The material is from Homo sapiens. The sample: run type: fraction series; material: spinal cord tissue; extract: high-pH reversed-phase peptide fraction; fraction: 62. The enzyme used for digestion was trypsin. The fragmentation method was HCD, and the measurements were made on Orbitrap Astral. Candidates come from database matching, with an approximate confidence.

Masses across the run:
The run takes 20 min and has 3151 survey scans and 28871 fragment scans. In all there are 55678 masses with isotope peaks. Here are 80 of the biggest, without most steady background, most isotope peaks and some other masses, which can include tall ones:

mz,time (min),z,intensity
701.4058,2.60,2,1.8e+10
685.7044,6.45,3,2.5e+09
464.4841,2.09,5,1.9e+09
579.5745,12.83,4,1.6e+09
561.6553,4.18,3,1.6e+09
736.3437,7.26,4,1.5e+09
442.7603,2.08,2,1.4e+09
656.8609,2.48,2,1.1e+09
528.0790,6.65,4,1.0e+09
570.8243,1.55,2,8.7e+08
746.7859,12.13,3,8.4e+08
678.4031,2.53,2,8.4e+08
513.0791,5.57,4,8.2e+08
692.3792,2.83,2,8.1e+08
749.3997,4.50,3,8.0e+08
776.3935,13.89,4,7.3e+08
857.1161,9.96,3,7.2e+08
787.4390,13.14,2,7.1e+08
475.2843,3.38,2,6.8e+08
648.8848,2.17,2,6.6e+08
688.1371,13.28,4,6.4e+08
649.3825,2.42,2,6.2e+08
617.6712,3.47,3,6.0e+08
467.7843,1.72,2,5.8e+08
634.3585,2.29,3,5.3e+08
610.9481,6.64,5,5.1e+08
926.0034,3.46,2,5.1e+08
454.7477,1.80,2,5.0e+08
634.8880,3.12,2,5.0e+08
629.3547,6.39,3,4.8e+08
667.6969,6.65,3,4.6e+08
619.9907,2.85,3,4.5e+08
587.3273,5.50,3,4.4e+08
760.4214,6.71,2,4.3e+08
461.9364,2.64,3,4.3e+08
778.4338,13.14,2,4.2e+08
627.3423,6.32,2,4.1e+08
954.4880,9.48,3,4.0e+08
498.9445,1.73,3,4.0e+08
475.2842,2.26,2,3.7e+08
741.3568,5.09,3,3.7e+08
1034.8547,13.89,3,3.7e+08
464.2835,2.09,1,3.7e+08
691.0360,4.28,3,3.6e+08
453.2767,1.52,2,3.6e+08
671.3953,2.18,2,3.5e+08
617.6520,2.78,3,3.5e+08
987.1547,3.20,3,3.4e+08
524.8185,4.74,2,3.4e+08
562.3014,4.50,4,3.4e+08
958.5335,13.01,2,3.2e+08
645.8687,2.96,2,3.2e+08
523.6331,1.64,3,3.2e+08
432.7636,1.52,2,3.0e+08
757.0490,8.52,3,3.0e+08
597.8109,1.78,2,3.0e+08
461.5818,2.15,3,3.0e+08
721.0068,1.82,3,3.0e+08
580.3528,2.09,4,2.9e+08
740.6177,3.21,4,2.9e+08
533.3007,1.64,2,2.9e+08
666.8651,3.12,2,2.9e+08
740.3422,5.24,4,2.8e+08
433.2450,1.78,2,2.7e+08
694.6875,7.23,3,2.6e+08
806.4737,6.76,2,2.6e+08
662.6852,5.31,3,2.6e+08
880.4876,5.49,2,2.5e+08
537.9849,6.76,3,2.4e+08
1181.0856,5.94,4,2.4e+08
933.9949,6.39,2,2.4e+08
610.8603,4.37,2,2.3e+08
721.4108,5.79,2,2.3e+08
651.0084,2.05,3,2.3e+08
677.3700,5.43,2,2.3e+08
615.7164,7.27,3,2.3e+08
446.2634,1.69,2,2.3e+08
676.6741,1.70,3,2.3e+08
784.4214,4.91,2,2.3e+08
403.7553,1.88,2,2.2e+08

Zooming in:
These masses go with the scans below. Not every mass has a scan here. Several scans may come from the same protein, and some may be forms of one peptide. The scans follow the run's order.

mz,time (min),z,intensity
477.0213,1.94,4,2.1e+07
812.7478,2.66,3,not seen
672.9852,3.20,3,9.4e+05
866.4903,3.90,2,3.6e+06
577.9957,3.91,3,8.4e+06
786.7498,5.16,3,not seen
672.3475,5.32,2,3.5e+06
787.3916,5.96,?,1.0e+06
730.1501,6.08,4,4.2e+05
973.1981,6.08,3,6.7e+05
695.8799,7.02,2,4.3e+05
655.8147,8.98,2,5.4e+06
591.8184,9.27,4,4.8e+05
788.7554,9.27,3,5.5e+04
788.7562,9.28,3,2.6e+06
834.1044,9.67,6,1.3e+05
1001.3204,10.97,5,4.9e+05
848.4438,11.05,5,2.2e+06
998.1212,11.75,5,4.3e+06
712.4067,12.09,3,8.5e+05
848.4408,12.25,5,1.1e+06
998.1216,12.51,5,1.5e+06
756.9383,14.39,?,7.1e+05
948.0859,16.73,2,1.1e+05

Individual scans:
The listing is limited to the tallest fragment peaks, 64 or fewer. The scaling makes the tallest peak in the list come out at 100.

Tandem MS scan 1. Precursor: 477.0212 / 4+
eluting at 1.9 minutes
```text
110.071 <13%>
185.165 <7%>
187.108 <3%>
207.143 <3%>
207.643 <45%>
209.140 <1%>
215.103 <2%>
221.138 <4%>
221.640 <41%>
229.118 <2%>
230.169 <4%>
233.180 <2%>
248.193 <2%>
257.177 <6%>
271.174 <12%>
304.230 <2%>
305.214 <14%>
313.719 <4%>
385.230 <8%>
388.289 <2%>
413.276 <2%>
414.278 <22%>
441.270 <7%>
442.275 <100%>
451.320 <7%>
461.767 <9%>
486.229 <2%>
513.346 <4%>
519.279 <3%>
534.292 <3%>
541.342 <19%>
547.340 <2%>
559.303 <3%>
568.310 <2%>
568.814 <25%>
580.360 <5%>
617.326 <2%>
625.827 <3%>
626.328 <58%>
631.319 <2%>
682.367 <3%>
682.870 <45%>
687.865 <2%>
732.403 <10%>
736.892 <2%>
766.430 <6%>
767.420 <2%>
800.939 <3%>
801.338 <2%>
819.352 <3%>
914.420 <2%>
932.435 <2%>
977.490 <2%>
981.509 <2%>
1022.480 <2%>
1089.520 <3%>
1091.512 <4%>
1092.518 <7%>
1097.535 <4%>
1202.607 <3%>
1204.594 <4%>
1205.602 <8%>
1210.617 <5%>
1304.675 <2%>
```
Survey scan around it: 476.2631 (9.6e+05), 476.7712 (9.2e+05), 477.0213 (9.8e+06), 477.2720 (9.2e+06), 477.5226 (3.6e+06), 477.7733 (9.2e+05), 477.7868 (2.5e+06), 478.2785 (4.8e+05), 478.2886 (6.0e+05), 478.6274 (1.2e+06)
Interpretation: (+304.21)-HVIDVDRGEEK(+304.21)
Certainty: almost certain
Annotated peaks:
110.071 → immonium H
187.108 → int. DV-CO
215.103 → int. DV
221.640 → b1++
229.118 → int. ID
271.174 → b2++
305.214 → intact tag
385.230 → b4++
414.278 → a1
442.275 → b1
451.320 → y1
461.767 → y5++
486.229 → int. DVDR
513.346 → a2
519.279 → y6++
541.342 → b2
568.814 → y7++
580.360 → y2
617.326 → y8-H2O++
626.328 → y8++
682.870 → y9++
732.403 → y10++
766.430 → y4

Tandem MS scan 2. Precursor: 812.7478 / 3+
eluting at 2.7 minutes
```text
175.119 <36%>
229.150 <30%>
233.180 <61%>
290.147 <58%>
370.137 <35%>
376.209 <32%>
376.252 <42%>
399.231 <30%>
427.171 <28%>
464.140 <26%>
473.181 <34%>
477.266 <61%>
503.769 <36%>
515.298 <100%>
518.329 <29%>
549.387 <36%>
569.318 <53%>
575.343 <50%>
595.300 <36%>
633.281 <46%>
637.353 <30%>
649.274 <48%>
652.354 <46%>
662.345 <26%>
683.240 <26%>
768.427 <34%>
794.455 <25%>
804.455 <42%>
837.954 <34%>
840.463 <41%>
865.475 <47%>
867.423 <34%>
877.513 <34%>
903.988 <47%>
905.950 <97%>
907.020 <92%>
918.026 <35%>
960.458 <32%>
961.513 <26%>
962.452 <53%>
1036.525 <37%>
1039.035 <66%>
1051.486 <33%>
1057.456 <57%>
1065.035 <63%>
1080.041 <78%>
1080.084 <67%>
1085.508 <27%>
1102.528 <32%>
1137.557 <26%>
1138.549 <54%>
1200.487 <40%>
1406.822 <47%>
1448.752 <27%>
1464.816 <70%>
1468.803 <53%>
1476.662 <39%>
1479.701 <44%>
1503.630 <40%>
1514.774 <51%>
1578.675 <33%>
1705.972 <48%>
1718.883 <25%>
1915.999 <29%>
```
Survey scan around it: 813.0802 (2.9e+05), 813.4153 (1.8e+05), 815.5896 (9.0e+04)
Interpretation: (+304.21)-AAQQTK(+304.21)GSYMEVEDN(+0.98)R
Certainty: almost certain
Annotated peaks:
175.119 → y1
290.147 → y2
376.252 → b1
575.343 → b3
633.281 → y5
804.455 → b5
837.954 → b10++
867.423 → y12++
1200.487 → y10

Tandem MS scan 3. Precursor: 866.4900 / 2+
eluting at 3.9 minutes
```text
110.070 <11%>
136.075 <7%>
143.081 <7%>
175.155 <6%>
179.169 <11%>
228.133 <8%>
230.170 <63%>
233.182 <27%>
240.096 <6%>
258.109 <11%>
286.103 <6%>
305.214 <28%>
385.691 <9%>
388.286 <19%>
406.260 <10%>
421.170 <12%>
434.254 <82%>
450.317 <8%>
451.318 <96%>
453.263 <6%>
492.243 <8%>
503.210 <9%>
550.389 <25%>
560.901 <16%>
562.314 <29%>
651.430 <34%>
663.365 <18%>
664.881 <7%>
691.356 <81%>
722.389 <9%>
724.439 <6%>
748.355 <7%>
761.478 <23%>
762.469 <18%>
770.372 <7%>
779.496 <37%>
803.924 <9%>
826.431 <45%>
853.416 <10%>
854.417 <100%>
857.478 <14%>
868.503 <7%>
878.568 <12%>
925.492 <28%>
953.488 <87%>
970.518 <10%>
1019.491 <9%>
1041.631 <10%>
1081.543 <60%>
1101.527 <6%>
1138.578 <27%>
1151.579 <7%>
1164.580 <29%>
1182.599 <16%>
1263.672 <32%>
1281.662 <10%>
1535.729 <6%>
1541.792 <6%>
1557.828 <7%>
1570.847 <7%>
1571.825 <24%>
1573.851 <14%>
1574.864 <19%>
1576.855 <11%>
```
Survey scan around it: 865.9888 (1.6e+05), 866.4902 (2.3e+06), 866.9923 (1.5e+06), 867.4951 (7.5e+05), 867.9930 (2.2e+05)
Interpretation: (+304.21)-EQEYVQTVK(+304.21)
Certainty: almost certain
Annotated peaks:
136.075 → immonium Y
228.133 → int. VQ
240.096 → int. QE-H2O
258.109 → int. QE
305.214 → intact tag
406.260 → a1
421.170 → int. QEY
434.254 → b1
451.318 → y1
492.243 → int. YVQT
550.389 → y2
562.314 → b2
651.430 → y3
663.365 → a3
691.356 → b3
761.478 → y4-H2O
762.469 → y4-NH3
779.496 → y4
854.417 → b4
857.478 → p-H2O++
878.568 → y5
925.492 → a5
953.488 → b5
1041.631 → y6
1081.543 → b6
1164.580 → b7-H2O
1182.599 → b7
1263.672 → b8-H2O
1281.662 → b8

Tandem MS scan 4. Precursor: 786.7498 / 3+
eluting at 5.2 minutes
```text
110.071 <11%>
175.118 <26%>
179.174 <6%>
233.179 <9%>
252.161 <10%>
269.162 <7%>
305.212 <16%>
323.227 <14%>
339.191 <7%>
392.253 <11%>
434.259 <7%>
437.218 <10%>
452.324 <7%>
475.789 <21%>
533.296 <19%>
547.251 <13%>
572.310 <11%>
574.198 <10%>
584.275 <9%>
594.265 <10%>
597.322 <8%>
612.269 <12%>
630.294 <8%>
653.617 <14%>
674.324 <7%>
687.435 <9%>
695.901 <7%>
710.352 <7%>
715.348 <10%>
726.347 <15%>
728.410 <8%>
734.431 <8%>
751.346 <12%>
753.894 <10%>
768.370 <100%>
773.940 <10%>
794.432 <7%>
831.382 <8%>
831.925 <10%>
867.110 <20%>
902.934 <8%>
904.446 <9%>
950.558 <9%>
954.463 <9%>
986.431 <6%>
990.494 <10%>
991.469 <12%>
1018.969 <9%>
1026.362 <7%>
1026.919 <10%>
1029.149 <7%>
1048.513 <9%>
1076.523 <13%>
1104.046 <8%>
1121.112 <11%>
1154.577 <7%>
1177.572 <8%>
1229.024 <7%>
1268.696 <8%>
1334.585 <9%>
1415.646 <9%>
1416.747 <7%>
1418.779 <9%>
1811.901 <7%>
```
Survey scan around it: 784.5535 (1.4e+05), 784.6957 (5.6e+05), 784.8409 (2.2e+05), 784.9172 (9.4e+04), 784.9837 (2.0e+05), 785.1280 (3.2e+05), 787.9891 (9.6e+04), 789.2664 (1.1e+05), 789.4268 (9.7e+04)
Interpretation: (+304.21)-SPVVFSQEDDREVDK(+304.21)
Certainty: highly likely
Annotated peaks:
305.212 → intact tag
392.253 → b1
475.789 → y5++
533.296 → y6++
687.435 → b4
710.352 → y9-H2O++
950.558 → y5
954.463 → b14++

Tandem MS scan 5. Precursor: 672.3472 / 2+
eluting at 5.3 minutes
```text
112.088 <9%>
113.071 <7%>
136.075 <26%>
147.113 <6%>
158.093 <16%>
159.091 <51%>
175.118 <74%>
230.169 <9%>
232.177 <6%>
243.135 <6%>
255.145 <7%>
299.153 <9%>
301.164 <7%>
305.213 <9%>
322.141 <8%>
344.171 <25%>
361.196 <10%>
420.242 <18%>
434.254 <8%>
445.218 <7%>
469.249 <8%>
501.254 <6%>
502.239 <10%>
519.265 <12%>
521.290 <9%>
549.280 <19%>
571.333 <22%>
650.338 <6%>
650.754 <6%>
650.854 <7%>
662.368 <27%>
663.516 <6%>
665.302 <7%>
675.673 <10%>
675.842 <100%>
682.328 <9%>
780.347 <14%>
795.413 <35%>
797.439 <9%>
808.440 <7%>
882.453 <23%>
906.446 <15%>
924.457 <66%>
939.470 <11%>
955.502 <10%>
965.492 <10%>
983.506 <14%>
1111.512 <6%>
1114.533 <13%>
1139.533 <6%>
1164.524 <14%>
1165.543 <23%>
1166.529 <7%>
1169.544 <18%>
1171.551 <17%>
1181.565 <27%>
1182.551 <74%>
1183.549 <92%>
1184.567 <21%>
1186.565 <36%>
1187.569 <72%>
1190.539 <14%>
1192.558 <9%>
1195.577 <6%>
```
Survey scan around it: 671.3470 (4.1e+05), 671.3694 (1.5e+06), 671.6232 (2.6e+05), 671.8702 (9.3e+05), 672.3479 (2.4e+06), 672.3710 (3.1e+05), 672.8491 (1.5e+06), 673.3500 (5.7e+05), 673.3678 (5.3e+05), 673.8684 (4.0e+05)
Interpretation: (+304.21)-DELYGTWR
Certainty: almost certain
Annotated peaks:
112.088 → immonium R-NH3
136.075 → immonium Y
158.093 → y1-NH3
159.091 → immonium W
175.118 → y1
305.213 → intact tag
322.141 → int. YGT
344.171 → y2-NH3
361.196 → y2
420.242 → b1
445.218 → y3-NH3
501.254 → y4-H2O
502.239 → y4-NH3
519.265 → y4
521.290 → a2
549.280 → b2
662.368 → b3
665.302 → y5-NH3
682.328 → y5
795.413 → y6
882.453 → b5
906.446 → y7-H2O
924.457 → y7
955.502 → a6
965.492 → b6-H2O
983.506 → b6

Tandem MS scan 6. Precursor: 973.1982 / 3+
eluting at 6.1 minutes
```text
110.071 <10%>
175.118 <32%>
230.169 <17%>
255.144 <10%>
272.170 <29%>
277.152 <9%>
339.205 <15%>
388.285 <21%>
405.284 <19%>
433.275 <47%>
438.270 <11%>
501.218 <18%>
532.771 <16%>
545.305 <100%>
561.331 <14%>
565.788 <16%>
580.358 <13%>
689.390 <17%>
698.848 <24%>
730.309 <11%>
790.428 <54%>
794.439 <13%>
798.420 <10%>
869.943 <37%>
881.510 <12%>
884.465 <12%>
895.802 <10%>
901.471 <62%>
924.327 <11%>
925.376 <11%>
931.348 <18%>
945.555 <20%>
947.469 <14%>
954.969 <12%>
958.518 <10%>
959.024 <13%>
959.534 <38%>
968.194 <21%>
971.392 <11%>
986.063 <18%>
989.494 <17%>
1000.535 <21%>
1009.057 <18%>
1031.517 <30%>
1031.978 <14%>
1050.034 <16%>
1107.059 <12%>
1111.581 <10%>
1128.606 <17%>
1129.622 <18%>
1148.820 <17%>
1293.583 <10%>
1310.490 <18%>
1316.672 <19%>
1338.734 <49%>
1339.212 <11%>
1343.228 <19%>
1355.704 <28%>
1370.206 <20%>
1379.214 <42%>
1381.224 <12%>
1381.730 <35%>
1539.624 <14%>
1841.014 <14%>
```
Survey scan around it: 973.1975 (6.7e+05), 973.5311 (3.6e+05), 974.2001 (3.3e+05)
Interpretation: (+304.21)-QQQEEAEK(+304.21)PLQVAAVDSSVPR
Certainty: almost certain
Annotated peaks:
175.118 → y1
255.144 → y2-NH3
272.170 → y2
405.284 → a1
433.275 → b1
438.270 → int. PLQV
545.305 → y5
561.331 → b2
689.390 → b3
790.428 → b8++
901.471 → y9
947.469 → b5
959.534 → b11++
986.063 → y16++
1000.535 → y10
1009.057 → b12++
1111.581 → y11-NH3
1128.606 → y11
1129.622 → b15++
1338.734 → y13

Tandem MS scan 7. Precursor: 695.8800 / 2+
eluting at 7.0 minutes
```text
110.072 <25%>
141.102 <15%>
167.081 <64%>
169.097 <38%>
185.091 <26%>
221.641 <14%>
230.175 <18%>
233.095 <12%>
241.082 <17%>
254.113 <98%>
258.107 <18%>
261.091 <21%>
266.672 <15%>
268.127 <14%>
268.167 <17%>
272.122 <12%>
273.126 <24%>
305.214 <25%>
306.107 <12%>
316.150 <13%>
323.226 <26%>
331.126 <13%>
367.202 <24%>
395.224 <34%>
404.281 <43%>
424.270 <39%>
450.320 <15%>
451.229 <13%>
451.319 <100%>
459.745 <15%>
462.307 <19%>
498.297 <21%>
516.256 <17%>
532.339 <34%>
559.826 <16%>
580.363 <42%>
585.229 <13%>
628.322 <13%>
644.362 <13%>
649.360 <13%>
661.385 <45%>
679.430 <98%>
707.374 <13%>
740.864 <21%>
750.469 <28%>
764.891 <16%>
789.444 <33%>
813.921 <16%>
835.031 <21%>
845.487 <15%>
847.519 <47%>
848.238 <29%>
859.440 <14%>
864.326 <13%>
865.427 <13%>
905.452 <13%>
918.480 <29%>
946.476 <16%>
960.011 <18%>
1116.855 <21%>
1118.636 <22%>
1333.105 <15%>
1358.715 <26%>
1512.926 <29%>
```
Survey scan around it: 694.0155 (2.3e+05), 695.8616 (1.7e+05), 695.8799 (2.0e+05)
Interpretation: (+42.01)-MVPSSPAVEK(+304.21)
Certainty: almost certain
Annotated peaks:
254.113 → int. PSS-H2O
268.167 → int. PAV
272.122 → int. PSS
273.126 → b2
305.214 → intact tag
451.319 → y1
559.826 → y8++
580.363 → y2
679.430 → y3
750.469 → y4
847.519 → y5
1118.636 → y8

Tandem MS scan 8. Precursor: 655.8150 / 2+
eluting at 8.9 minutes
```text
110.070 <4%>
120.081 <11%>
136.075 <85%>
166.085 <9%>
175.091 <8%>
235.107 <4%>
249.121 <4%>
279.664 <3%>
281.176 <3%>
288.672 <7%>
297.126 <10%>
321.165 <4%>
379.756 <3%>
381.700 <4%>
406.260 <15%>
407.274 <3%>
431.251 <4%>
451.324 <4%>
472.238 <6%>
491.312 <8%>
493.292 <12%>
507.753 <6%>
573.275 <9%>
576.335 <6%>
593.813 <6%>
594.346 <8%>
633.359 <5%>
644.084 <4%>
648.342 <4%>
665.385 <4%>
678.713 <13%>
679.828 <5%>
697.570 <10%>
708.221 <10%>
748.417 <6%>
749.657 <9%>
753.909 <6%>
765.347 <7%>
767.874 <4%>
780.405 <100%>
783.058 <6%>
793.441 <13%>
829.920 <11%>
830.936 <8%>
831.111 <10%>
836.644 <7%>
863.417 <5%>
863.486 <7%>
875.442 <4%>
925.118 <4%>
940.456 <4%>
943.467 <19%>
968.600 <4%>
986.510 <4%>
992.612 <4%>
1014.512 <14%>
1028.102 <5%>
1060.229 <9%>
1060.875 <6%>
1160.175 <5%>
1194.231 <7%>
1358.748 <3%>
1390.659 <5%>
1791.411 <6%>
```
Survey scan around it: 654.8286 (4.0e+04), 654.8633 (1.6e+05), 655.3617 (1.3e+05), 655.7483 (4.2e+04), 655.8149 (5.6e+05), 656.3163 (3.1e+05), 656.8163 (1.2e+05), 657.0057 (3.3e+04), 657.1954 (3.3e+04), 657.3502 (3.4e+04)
Interpretation: (+304.21)-TSTADYAMF
Certainty: almost certain
Annotated peaks:
120.081 → immonium F
136.075 → immonium Y
166.085 → y1
235.107 → int. YA
297.126 → y2
406.260 → b1
493.292 → b2
576.335 → b3-H2O
594.346 → b3
665.385 → b4
780.405 → b5
943.467 → b6
986.510 → a7
1014.512 → b7

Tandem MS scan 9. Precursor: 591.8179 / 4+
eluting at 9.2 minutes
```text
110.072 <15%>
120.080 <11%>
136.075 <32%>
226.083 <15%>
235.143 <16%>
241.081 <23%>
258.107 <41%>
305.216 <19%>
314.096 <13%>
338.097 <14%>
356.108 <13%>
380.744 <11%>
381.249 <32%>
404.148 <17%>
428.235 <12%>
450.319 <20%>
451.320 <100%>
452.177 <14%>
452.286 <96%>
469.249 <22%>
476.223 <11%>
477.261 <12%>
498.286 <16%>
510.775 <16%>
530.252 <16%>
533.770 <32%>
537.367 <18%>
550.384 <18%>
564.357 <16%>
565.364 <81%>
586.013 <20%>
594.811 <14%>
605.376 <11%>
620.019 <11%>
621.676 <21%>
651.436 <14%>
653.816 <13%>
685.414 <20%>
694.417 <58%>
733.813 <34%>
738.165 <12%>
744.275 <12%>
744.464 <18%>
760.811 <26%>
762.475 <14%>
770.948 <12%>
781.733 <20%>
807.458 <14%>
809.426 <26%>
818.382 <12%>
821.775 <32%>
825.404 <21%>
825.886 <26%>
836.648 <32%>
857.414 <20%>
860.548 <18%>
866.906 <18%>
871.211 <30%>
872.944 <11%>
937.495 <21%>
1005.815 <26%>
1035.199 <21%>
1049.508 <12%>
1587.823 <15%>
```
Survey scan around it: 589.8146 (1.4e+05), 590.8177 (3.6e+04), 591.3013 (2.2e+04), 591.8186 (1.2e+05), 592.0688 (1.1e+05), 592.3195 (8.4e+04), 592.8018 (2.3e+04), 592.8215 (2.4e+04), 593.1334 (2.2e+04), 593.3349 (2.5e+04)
Against scan 3, the neutral mass is about 632.28 Da heavier. The peaks in common include that scan's y1, y2 and y3.
Interpretation: (+304.21)-FIENEEQEYVQTVK(+304.21)
Certainty: almost certain
Annotated peaks:
120.080 → immonium F
136.075 → immonium Y
305.216 → intact tag
381.249 → y4-H2O++
451.320 → y1
452.286 → b1
537.367 → a2
550.384 → y2
565.364 → b2
651.436 → y3
694.417 → b3
762.475 → y4-NH3
860.548 → y5-H2O
937.495 → b5
1049.508 → b6-NH3

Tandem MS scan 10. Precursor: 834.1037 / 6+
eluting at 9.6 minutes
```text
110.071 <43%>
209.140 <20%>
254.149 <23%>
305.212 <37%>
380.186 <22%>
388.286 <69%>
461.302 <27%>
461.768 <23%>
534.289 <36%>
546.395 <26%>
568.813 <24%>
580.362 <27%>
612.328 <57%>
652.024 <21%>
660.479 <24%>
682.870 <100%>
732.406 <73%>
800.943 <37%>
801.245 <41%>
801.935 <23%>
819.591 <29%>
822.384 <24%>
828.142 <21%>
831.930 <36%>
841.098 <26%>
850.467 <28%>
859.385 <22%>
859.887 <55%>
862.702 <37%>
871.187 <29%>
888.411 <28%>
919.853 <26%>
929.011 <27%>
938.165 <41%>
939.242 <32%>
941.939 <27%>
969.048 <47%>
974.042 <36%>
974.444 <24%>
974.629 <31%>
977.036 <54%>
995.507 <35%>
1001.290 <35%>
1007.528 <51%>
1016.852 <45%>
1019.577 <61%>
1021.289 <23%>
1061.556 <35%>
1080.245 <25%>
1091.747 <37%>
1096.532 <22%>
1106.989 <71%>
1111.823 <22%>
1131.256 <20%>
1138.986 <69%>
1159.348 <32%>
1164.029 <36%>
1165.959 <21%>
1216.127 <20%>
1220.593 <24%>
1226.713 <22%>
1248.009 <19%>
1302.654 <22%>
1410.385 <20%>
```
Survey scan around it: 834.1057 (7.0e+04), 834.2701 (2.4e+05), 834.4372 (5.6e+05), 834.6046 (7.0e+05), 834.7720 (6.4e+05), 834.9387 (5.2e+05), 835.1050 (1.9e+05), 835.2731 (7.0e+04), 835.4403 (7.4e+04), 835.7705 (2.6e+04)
Against scan 1, the neutral mass is about 3094.52 Da heavier. Recurring here: that scan's y2, y5++, y7++, y9++ and y10++.
Interpretation: (+304.21)-GSYM(+15.99)EVEDNRSQVETDDLILK(+304.21)PGVVHVIDVDRGEEK(+304.21)
Certainty: highly likely
Annotated peaks:
110.071 → immonium H
254.149 → int. PGV
305.212 → intact tag
461.768 → y5++
534.289 → y11+++
568.813 → y7++
580.362 → y2
612.328 → b3
682.870 → y9++
732.406 → y10++
800.943 → y11++
850.467 → y12++
871.187 → y18+++
888.411 → b5
977.036 → y15++

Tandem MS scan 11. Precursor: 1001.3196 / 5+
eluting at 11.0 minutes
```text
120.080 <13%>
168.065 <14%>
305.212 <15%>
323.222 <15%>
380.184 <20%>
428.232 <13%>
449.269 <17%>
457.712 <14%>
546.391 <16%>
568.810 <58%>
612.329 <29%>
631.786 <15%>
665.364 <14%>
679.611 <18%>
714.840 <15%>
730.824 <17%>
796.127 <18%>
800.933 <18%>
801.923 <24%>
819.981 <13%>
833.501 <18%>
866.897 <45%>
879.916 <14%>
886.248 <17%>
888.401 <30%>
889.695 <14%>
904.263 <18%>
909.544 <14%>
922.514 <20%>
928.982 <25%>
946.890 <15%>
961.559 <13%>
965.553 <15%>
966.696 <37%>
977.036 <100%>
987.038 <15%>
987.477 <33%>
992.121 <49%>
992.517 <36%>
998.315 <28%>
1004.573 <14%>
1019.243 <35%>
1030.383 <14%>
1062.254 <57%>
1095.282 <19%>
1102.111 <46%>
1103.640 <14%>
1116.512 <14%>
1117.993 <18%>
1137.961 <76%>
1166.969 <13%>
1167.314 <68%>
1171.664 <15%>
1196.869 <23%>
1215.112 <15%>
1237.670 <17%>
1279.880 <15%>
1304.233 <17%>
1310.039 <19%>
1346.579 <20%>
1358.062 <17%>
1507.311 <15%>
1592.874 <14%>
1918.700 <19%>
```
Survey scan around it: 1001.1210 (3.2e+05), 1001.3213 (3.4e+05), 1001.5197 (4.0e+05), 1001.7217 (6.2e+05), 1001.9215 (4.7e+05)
Interpretation: (+304.21)-GSYM(+15.99)EVEDN(+0.98)RSQVETDDLILK(+304.21)PGVVHVIDVDRGEEK(+304.21) picked at isotope +2
Certainty: more likely than not
Also possible: (+304.21)-GSYM(+15.99)EVEDNRSQ(+0.98)VETDDLILK(+304.21)PGVVHVIDVDRGEEK(+304.21) picked at isotope +2 (less likely); (+304.21)-GSYM(+15.99)EVEDNRSQVETDDLILK(+304.21)PGVVHVIDVDRGEEK(+304.21) picked at isotope +3 (less likely)
Annotated peaks (top candidate):
305.212 → intact tag
449.269 → b2
568.810 → y7++
612.329 → b3
800.933 → y11++
833.501 → y17+++
888.401 → b5
922.514 → y5
977.036 → y15++
987.477 → b6
1019.243 → y22+++
1062.254 → y23+++
1095.282 → y24+++
1116.512 → b7
1137.961 → y25+++
1166.969 → y26+++
1346.579 → b9
1592.874 → y23++

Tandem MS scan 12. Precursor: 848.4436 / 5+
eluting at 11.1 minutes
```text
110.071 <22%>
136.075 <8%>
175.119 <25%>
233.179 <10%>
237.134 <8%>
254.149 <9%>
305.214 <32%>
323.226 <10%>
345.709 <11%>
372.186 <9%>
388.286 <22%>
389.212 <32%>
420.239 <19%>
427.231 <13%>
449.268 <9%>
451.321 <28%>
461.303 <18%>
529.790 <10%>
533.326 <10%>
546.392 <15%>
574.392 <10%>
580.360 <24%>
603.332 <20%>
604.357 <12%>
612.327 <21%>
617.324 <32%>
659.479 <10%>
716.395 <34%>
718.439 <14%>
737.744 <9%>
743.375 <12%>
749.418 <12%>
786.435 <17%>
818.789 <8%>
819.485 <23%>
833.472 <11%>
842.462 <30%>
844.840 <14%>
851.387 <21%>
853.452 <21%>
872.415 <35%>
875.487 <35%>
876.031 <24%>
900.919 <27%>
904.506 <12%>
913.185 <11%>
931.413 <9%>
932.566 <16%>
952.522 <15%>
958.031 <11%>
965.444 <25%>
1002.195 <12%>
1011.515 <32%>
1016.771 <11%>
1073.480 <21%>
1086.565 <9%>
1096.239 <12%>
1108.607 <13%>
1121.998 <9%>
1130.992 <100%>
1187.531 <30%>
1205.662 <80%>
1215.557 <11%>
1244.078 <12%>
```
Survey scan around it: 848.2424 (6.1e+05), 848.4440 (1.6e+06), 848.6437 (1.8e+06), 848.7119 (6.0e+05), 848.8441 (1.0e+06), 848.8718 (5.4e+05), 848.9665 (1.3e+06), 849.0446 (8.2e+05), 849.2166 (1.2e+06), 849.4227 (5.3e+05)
Interpretation: (+304.21)-GSYMEVEDN(+0.98)RSQVETDDLILK(+304.21)PGVVHVIDVDR picked at isotope +1
Certainty: more likely than not
Also possible: (+304.21)-GSYMEVEDNRSQ(+0.98)VETDDLILK(+304.21)PGVVHVIDVDR picked at isotope +1 (less likely)
Annotated peaks (top candidate):
110.071 → immonium H
136.075 → immonium Y
175.119 → y1
237.134 → int. VH
254.149 → int. PGV
305.214 → intact tag
372.186 → y3-NH3
389.212 → y3
427.231 → y7++
449.268 → b2
546.392 → int. LK(+304.21)
603.332 → y11++
612.327 → b3
617.324 → y5
659.479 → int. ILK(+304.21)
716.395 → y6
743.375 → b4
819.485 → y12++
844.840 → p-NH3^5
851.387 → b12++
853.452 → y7
872.415 → b5
876.031 → y13++
900.919 → b13++
932.566 → y14++
952.522 → y8
965.444 → b14++
1011.515 → b21+++
1073.480 → b16++
1108.607 → y10
1121.998 → b17-H2O++
1130.992 → b17++
1187.531 → b18++
1205.662 → y11
1215.557 → b8
1244.078 → b19++

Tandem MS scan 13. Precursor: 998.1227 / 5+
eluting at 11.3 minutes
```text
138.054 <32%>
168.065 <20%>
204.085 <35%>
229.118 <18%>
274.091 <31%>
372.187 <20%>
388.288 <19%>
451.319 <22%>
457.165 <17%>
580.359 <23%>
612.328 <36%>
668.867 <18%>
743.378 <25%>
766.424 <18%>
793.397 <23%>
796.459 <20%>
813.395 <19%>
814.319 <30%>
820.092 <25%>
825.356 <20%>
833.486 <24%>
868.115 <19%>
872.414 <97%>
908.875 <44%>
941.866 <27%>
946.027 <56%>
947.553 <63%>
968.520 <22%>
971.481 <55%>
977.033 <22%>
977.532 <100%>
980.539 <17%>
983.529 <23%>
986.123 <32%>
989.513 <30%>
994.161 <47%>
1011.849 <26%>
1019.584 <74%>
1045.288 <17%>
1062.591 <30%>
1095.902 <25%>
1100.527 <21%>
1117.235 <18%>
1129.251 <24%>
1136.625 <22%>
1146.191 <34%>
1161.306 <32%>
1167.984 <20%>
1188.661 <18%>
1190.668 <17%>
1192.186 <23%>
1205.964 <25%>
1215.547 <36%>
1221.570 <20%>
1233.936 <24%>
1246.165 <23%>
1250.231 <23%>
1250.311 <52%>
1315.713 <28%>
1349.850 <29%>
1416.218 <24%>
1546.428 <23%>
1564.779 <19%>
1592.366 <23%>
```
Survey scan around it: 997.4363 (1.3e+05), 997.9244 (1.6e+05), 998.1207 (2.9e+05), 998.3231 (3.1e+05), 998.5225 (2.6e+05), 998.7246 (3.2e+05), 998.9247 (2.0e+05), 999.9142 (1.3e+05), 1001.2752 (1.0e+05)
Interpretation: (+304.21)-GSYMEVEDN(+0.98)RSQVETDDLILK(+304.21)PGVVHVIDVDRGEEK(+304.21) picked at isotope +2
Certainty: about even
Also possible: (+304.21)-GSYMEVEDNRSQ(+0.98)VETDDLILK(+304.21)PGVVHVIDVDRGEEK(+304.21) picked at isotope +2 (less likely); (+304.21)-GSYMEVEDNRSQVETDDLILK(+304.21)PGVVHVIDVDRGEEK(+304.21) picked at isotope +3 (less likely)
Annotated peaks (top candidate):
451.319 → y1
580.359 → y2
612.328 → b3
743.378 → b4
766.424 → y4
833.486 → y17+++
872.414 → b5
908.875 → y19+++
968.520 → y15-NH3++
971.481 → b6
977.033 → y15++
977.532 → y15++ M+1
1095.902 → b24+++
1100.527 → b7
1136.625 → y7
1215.547 → b8

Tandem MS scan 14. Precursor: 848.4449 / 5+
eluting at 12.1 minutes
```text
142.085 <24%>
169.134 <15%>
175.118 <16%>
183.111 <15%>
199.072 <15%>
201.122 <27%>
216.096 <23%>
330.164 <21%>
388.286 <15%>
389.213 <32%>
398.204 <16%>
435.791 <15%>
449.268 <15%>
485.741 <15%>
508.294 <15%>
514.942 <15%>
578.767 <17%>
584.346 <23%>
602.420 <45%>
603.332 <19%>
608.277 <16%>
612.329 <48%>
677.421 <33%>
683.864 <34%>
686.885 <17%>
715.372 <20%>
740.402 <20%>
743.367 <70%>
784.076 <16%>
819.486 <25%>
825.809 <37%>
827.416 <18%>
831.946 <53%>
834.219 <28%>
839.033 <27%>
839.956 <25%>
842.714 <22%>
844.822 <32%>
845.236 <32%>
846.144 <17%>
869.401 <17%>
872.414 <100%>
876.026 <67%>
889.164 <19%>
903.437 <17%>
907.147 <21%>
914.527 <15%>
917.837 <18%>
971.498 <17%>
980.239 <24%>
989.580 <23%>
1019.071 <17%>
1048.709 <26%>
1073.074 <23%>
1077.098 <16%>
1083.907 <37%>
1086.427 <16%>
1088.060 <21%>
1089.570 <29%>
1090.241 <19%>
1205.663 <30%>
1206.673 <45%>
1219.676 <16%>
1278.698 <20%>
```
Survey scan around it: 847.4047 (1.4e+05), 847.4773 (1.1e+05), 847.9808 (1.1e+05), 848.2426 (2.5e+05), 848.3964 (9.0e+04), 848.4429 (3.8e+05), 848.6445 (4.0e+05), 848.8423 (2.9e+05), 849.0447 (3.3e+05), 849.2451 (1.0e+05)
Interpretation: (+304.21)-GSYMEVEDNRSQVETDDLILK(+304.21)PGVVHVIDVDR picked at isotope +2
Certainty: more likely than not
Also possible: (+304.21)-GSYMEVEDN(+0.98)RSQVETDDLILK(+304.21)PGVVHVIDVDR picked at isotope +1 (less likely)
Annotated peaks (top candidate):
175.118 → y1
330.164 → int. VET
389.213 → y3
449.268 → b2
584.346 → y13+++
603.332 → y11++
612.329 → b3
715.372 → a4
743.367 → b4
819.486 → y12++
846.144 → y20+++
872.414 → b5
876.026 → y13++
917.837 → y22+++
1205.663 → y11
1206.673 → y11 M+1

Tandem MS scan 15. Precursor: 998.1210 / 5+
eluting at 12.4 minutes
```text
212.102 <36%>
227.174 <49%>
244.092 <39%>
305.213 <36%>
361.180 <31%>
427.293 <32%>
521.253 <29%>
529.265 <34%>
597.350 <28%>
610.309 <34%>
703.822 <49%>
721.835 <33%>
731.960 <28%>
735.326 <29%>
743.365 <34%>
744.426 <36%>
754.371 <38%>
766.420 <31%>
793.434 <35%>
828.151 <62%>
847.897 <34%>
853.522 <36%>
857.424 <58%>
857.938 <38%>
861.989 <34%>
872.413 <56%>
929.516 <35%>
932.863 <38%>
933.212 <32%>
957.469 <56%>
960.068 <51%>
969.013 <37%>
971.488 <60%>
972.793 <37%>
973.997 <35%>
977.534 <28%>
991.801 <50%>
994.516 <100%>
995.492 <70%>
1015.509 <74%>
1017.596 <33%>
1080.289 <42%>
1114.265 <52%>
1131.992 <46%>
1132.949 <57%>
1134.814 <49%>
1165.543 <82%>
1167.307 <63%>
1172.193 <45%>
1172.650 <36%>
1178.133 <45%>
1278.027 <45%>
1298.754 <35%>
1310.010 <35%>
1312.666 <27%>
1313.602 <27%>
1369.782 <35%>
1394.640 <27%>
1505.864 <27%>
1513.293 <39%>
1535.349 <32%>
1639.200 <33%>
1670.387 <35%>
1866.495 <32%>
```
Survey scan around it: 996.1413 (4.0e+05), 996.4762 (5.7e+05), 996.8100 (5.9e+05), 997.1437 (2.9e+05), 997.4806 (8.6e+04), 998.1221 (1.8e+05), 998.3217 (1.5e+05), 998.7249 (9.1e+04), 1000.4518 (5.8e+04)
Interpretation: (+304.21)-GSYMEVEDN(+0.98)RSQVETDDLILK(+304.21)PGVVHVIDVDRGEEK(+304.21) picked at isotope +2
Certainty: about even
Also possible: (+304.21)-GSYMEVEDNRSQ(+0.98)VETDDLILK(+304.21)PGVVHVIDVDRGEEK(+304.21) picked at isotope +2 (less likely); (+304.21)-GSYMEVEDNRSQVETDDLILK(+304.21)PGVVHVIDVDRGEEK(+304.21) picked at isotope +3 (less likely)
Annotated peaks (top candidate):
305.213 → intact tag
735.326 → b10-NH3++
743.365 → b4
766.420 → y4
872.413 → b5
971.488 → b6

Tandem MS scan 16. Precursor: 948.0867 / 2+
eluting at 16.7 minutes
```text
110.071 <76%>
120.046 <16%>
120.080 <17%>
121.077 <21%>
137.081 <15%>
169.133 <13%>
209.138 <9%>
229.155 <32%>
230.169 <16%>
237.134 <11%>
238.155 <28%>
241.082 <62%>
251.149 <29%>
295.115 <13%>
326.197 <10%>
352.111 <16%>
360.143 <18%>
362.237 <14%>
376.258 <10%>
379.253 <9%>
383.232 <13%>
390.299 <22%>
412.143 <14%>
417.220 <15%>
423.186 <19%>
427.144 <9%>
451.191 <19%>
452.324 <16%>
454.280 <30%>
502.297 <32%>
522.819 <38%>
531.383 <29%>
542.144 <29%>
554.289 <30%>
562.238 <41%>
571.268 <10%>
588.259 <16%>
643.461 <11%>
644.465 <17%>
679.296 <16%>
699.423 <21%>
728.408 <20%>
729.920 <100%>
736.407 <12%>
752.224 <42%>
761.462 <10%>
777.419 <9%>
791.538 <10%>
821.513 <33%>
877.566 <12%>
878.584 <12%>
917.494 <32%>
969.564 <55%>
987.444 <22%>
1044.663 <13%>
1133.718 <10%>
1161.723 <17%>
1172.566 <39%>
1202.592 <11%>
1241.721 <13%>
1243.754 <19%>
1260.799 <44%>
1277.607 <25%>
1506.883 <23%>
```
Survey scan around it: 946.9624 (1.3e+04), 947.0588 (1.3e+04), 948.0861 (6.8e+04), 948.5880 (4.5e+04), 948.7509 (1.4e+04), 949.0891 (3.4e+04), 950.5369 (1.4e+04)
Interpretation: (+304.21)-LLLFSPSVVHLGVPL
Certainty: almost certain
Annotated peaks:
110.071 → immonium H
120.080 → immonium F
229.155 → y2
383.232 → int. PSVV
390.299 → a1
531.383 → b2
644.465 → b3
699.423 → b10++
791.538 → b4
878.584 → b5
1161.723 → b8
1260.799 → b9

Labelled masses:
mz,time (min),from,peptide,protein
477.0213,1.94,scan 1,(+304.21)-HVIDVDRGEEK(+304.21),AQP4
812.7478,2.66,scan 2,(+304.21)-AAQQTK(+304.21)GSYMEVEDN(+0.98)R,AQP4
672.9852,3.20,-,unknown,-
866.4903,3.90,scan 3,(+304.21)-EQEYVQTVK(+304.21),ANXA1
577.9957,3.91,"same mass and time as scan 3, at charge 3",(+304.21)-EQEYVQTVK(+304.21),ANXA1
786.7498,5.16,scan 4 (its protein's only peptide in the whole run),(+304.21)-SPVVFSQEDDREVDK(+304.21),HRH1 (rests on one peptide)
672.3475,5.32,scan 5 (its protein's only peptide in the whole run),(+304.21)-DELYGTWR,RPL4 (rests on one peptide)
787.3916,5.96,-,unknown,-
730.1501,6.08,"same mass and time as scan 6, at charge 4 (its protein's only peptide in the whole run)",(+304.21)-QQQEEAEK(+304.21)PLQVAAVDSSVPR,MYD88 (rests on one peptide)
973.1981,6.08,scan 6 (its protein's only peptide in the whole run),(+304.21)-QQQEEAEK(+304.21)PLQVAAVDSSVPR,MYD88 (rests on one peptide)
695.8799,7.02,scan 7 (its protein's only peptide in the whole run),(+42.01)-MVPSSPAVEK(+304.21),SLC19A1 (rests on one peptide)
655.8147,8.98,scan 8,(+304.21)-TSTADYAMF,FGG
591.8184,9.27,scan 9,(+304.21)-FIENEEQEYVQTVK(+304.21),ANXA1
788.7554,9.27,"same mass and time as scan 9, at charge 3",(+304.21)-FIENEEQEYVQTVK(+304.21),ANXA1
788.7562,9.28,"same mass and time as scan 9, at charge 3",(+304.21)-FIENEEQEYVQTVK(+304.21),ANXA1
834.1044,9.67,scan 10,(+304.21)-GSYM(+15.99)EVEDNRSQVETDDLILK(+304.21)PGVVHVIDVDRGEEK(+304.21),AQP4
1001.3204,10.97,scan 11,(+304.21)-GSYM(+15.99)EVEDN(+0.98)RSQVETDDLILK(+304.21)PGVVHVIDVDRGEEK(+304.21) picked at isotope +2 (uncertain),AQP4
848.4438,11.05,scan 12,(+304.21)-GSYMEVEDN(+0.98)RSQVETDDLILK(+304.21)PGVVHVIDVDR picked at isotope +1 (uncertain),AQP4
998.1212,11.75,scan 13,(+304.21)-GSYMEVEDN(+0.98)RSQVETDDLILK(+304.21)PGVVHVIDVDRGEEK(+304.21) picked at isotope +2 (uncertain),AQP4
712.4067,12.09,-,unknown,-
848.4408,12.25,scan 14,(+304.21)-GSYMEVEDNRSQVETDDLILK(+304.21)PGVVHVIDVDR picked at isotope +2 (uncertain),AQP4
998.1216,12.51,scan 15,(+304.21)-GSYMEVEDN(+0.98)RSQVETDDLILK(+304.21)PGVVHVIDVDRGEEK(+304.21) picked at isotope +2 (only a guess),"AQP4, if the peptide is right"
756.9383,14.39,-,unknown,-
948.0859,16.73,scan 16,(+304.21)-LLLFSPSVVHLGVPL,C4A (or a close relative)

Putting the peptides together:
- Scans 1, 2, 10, 11, 12, 13 and 14: 4 peptides of Aquaporin-4 (AQP4, P55087). These scans cover residues 269-310 of its 323 residues. Scan 15 may belong here too.
- Scans 3 and 9: 2 peptides of Annexin A1 (ANXA1, P04083). These scans cover residues 13-26 of its 346 residues.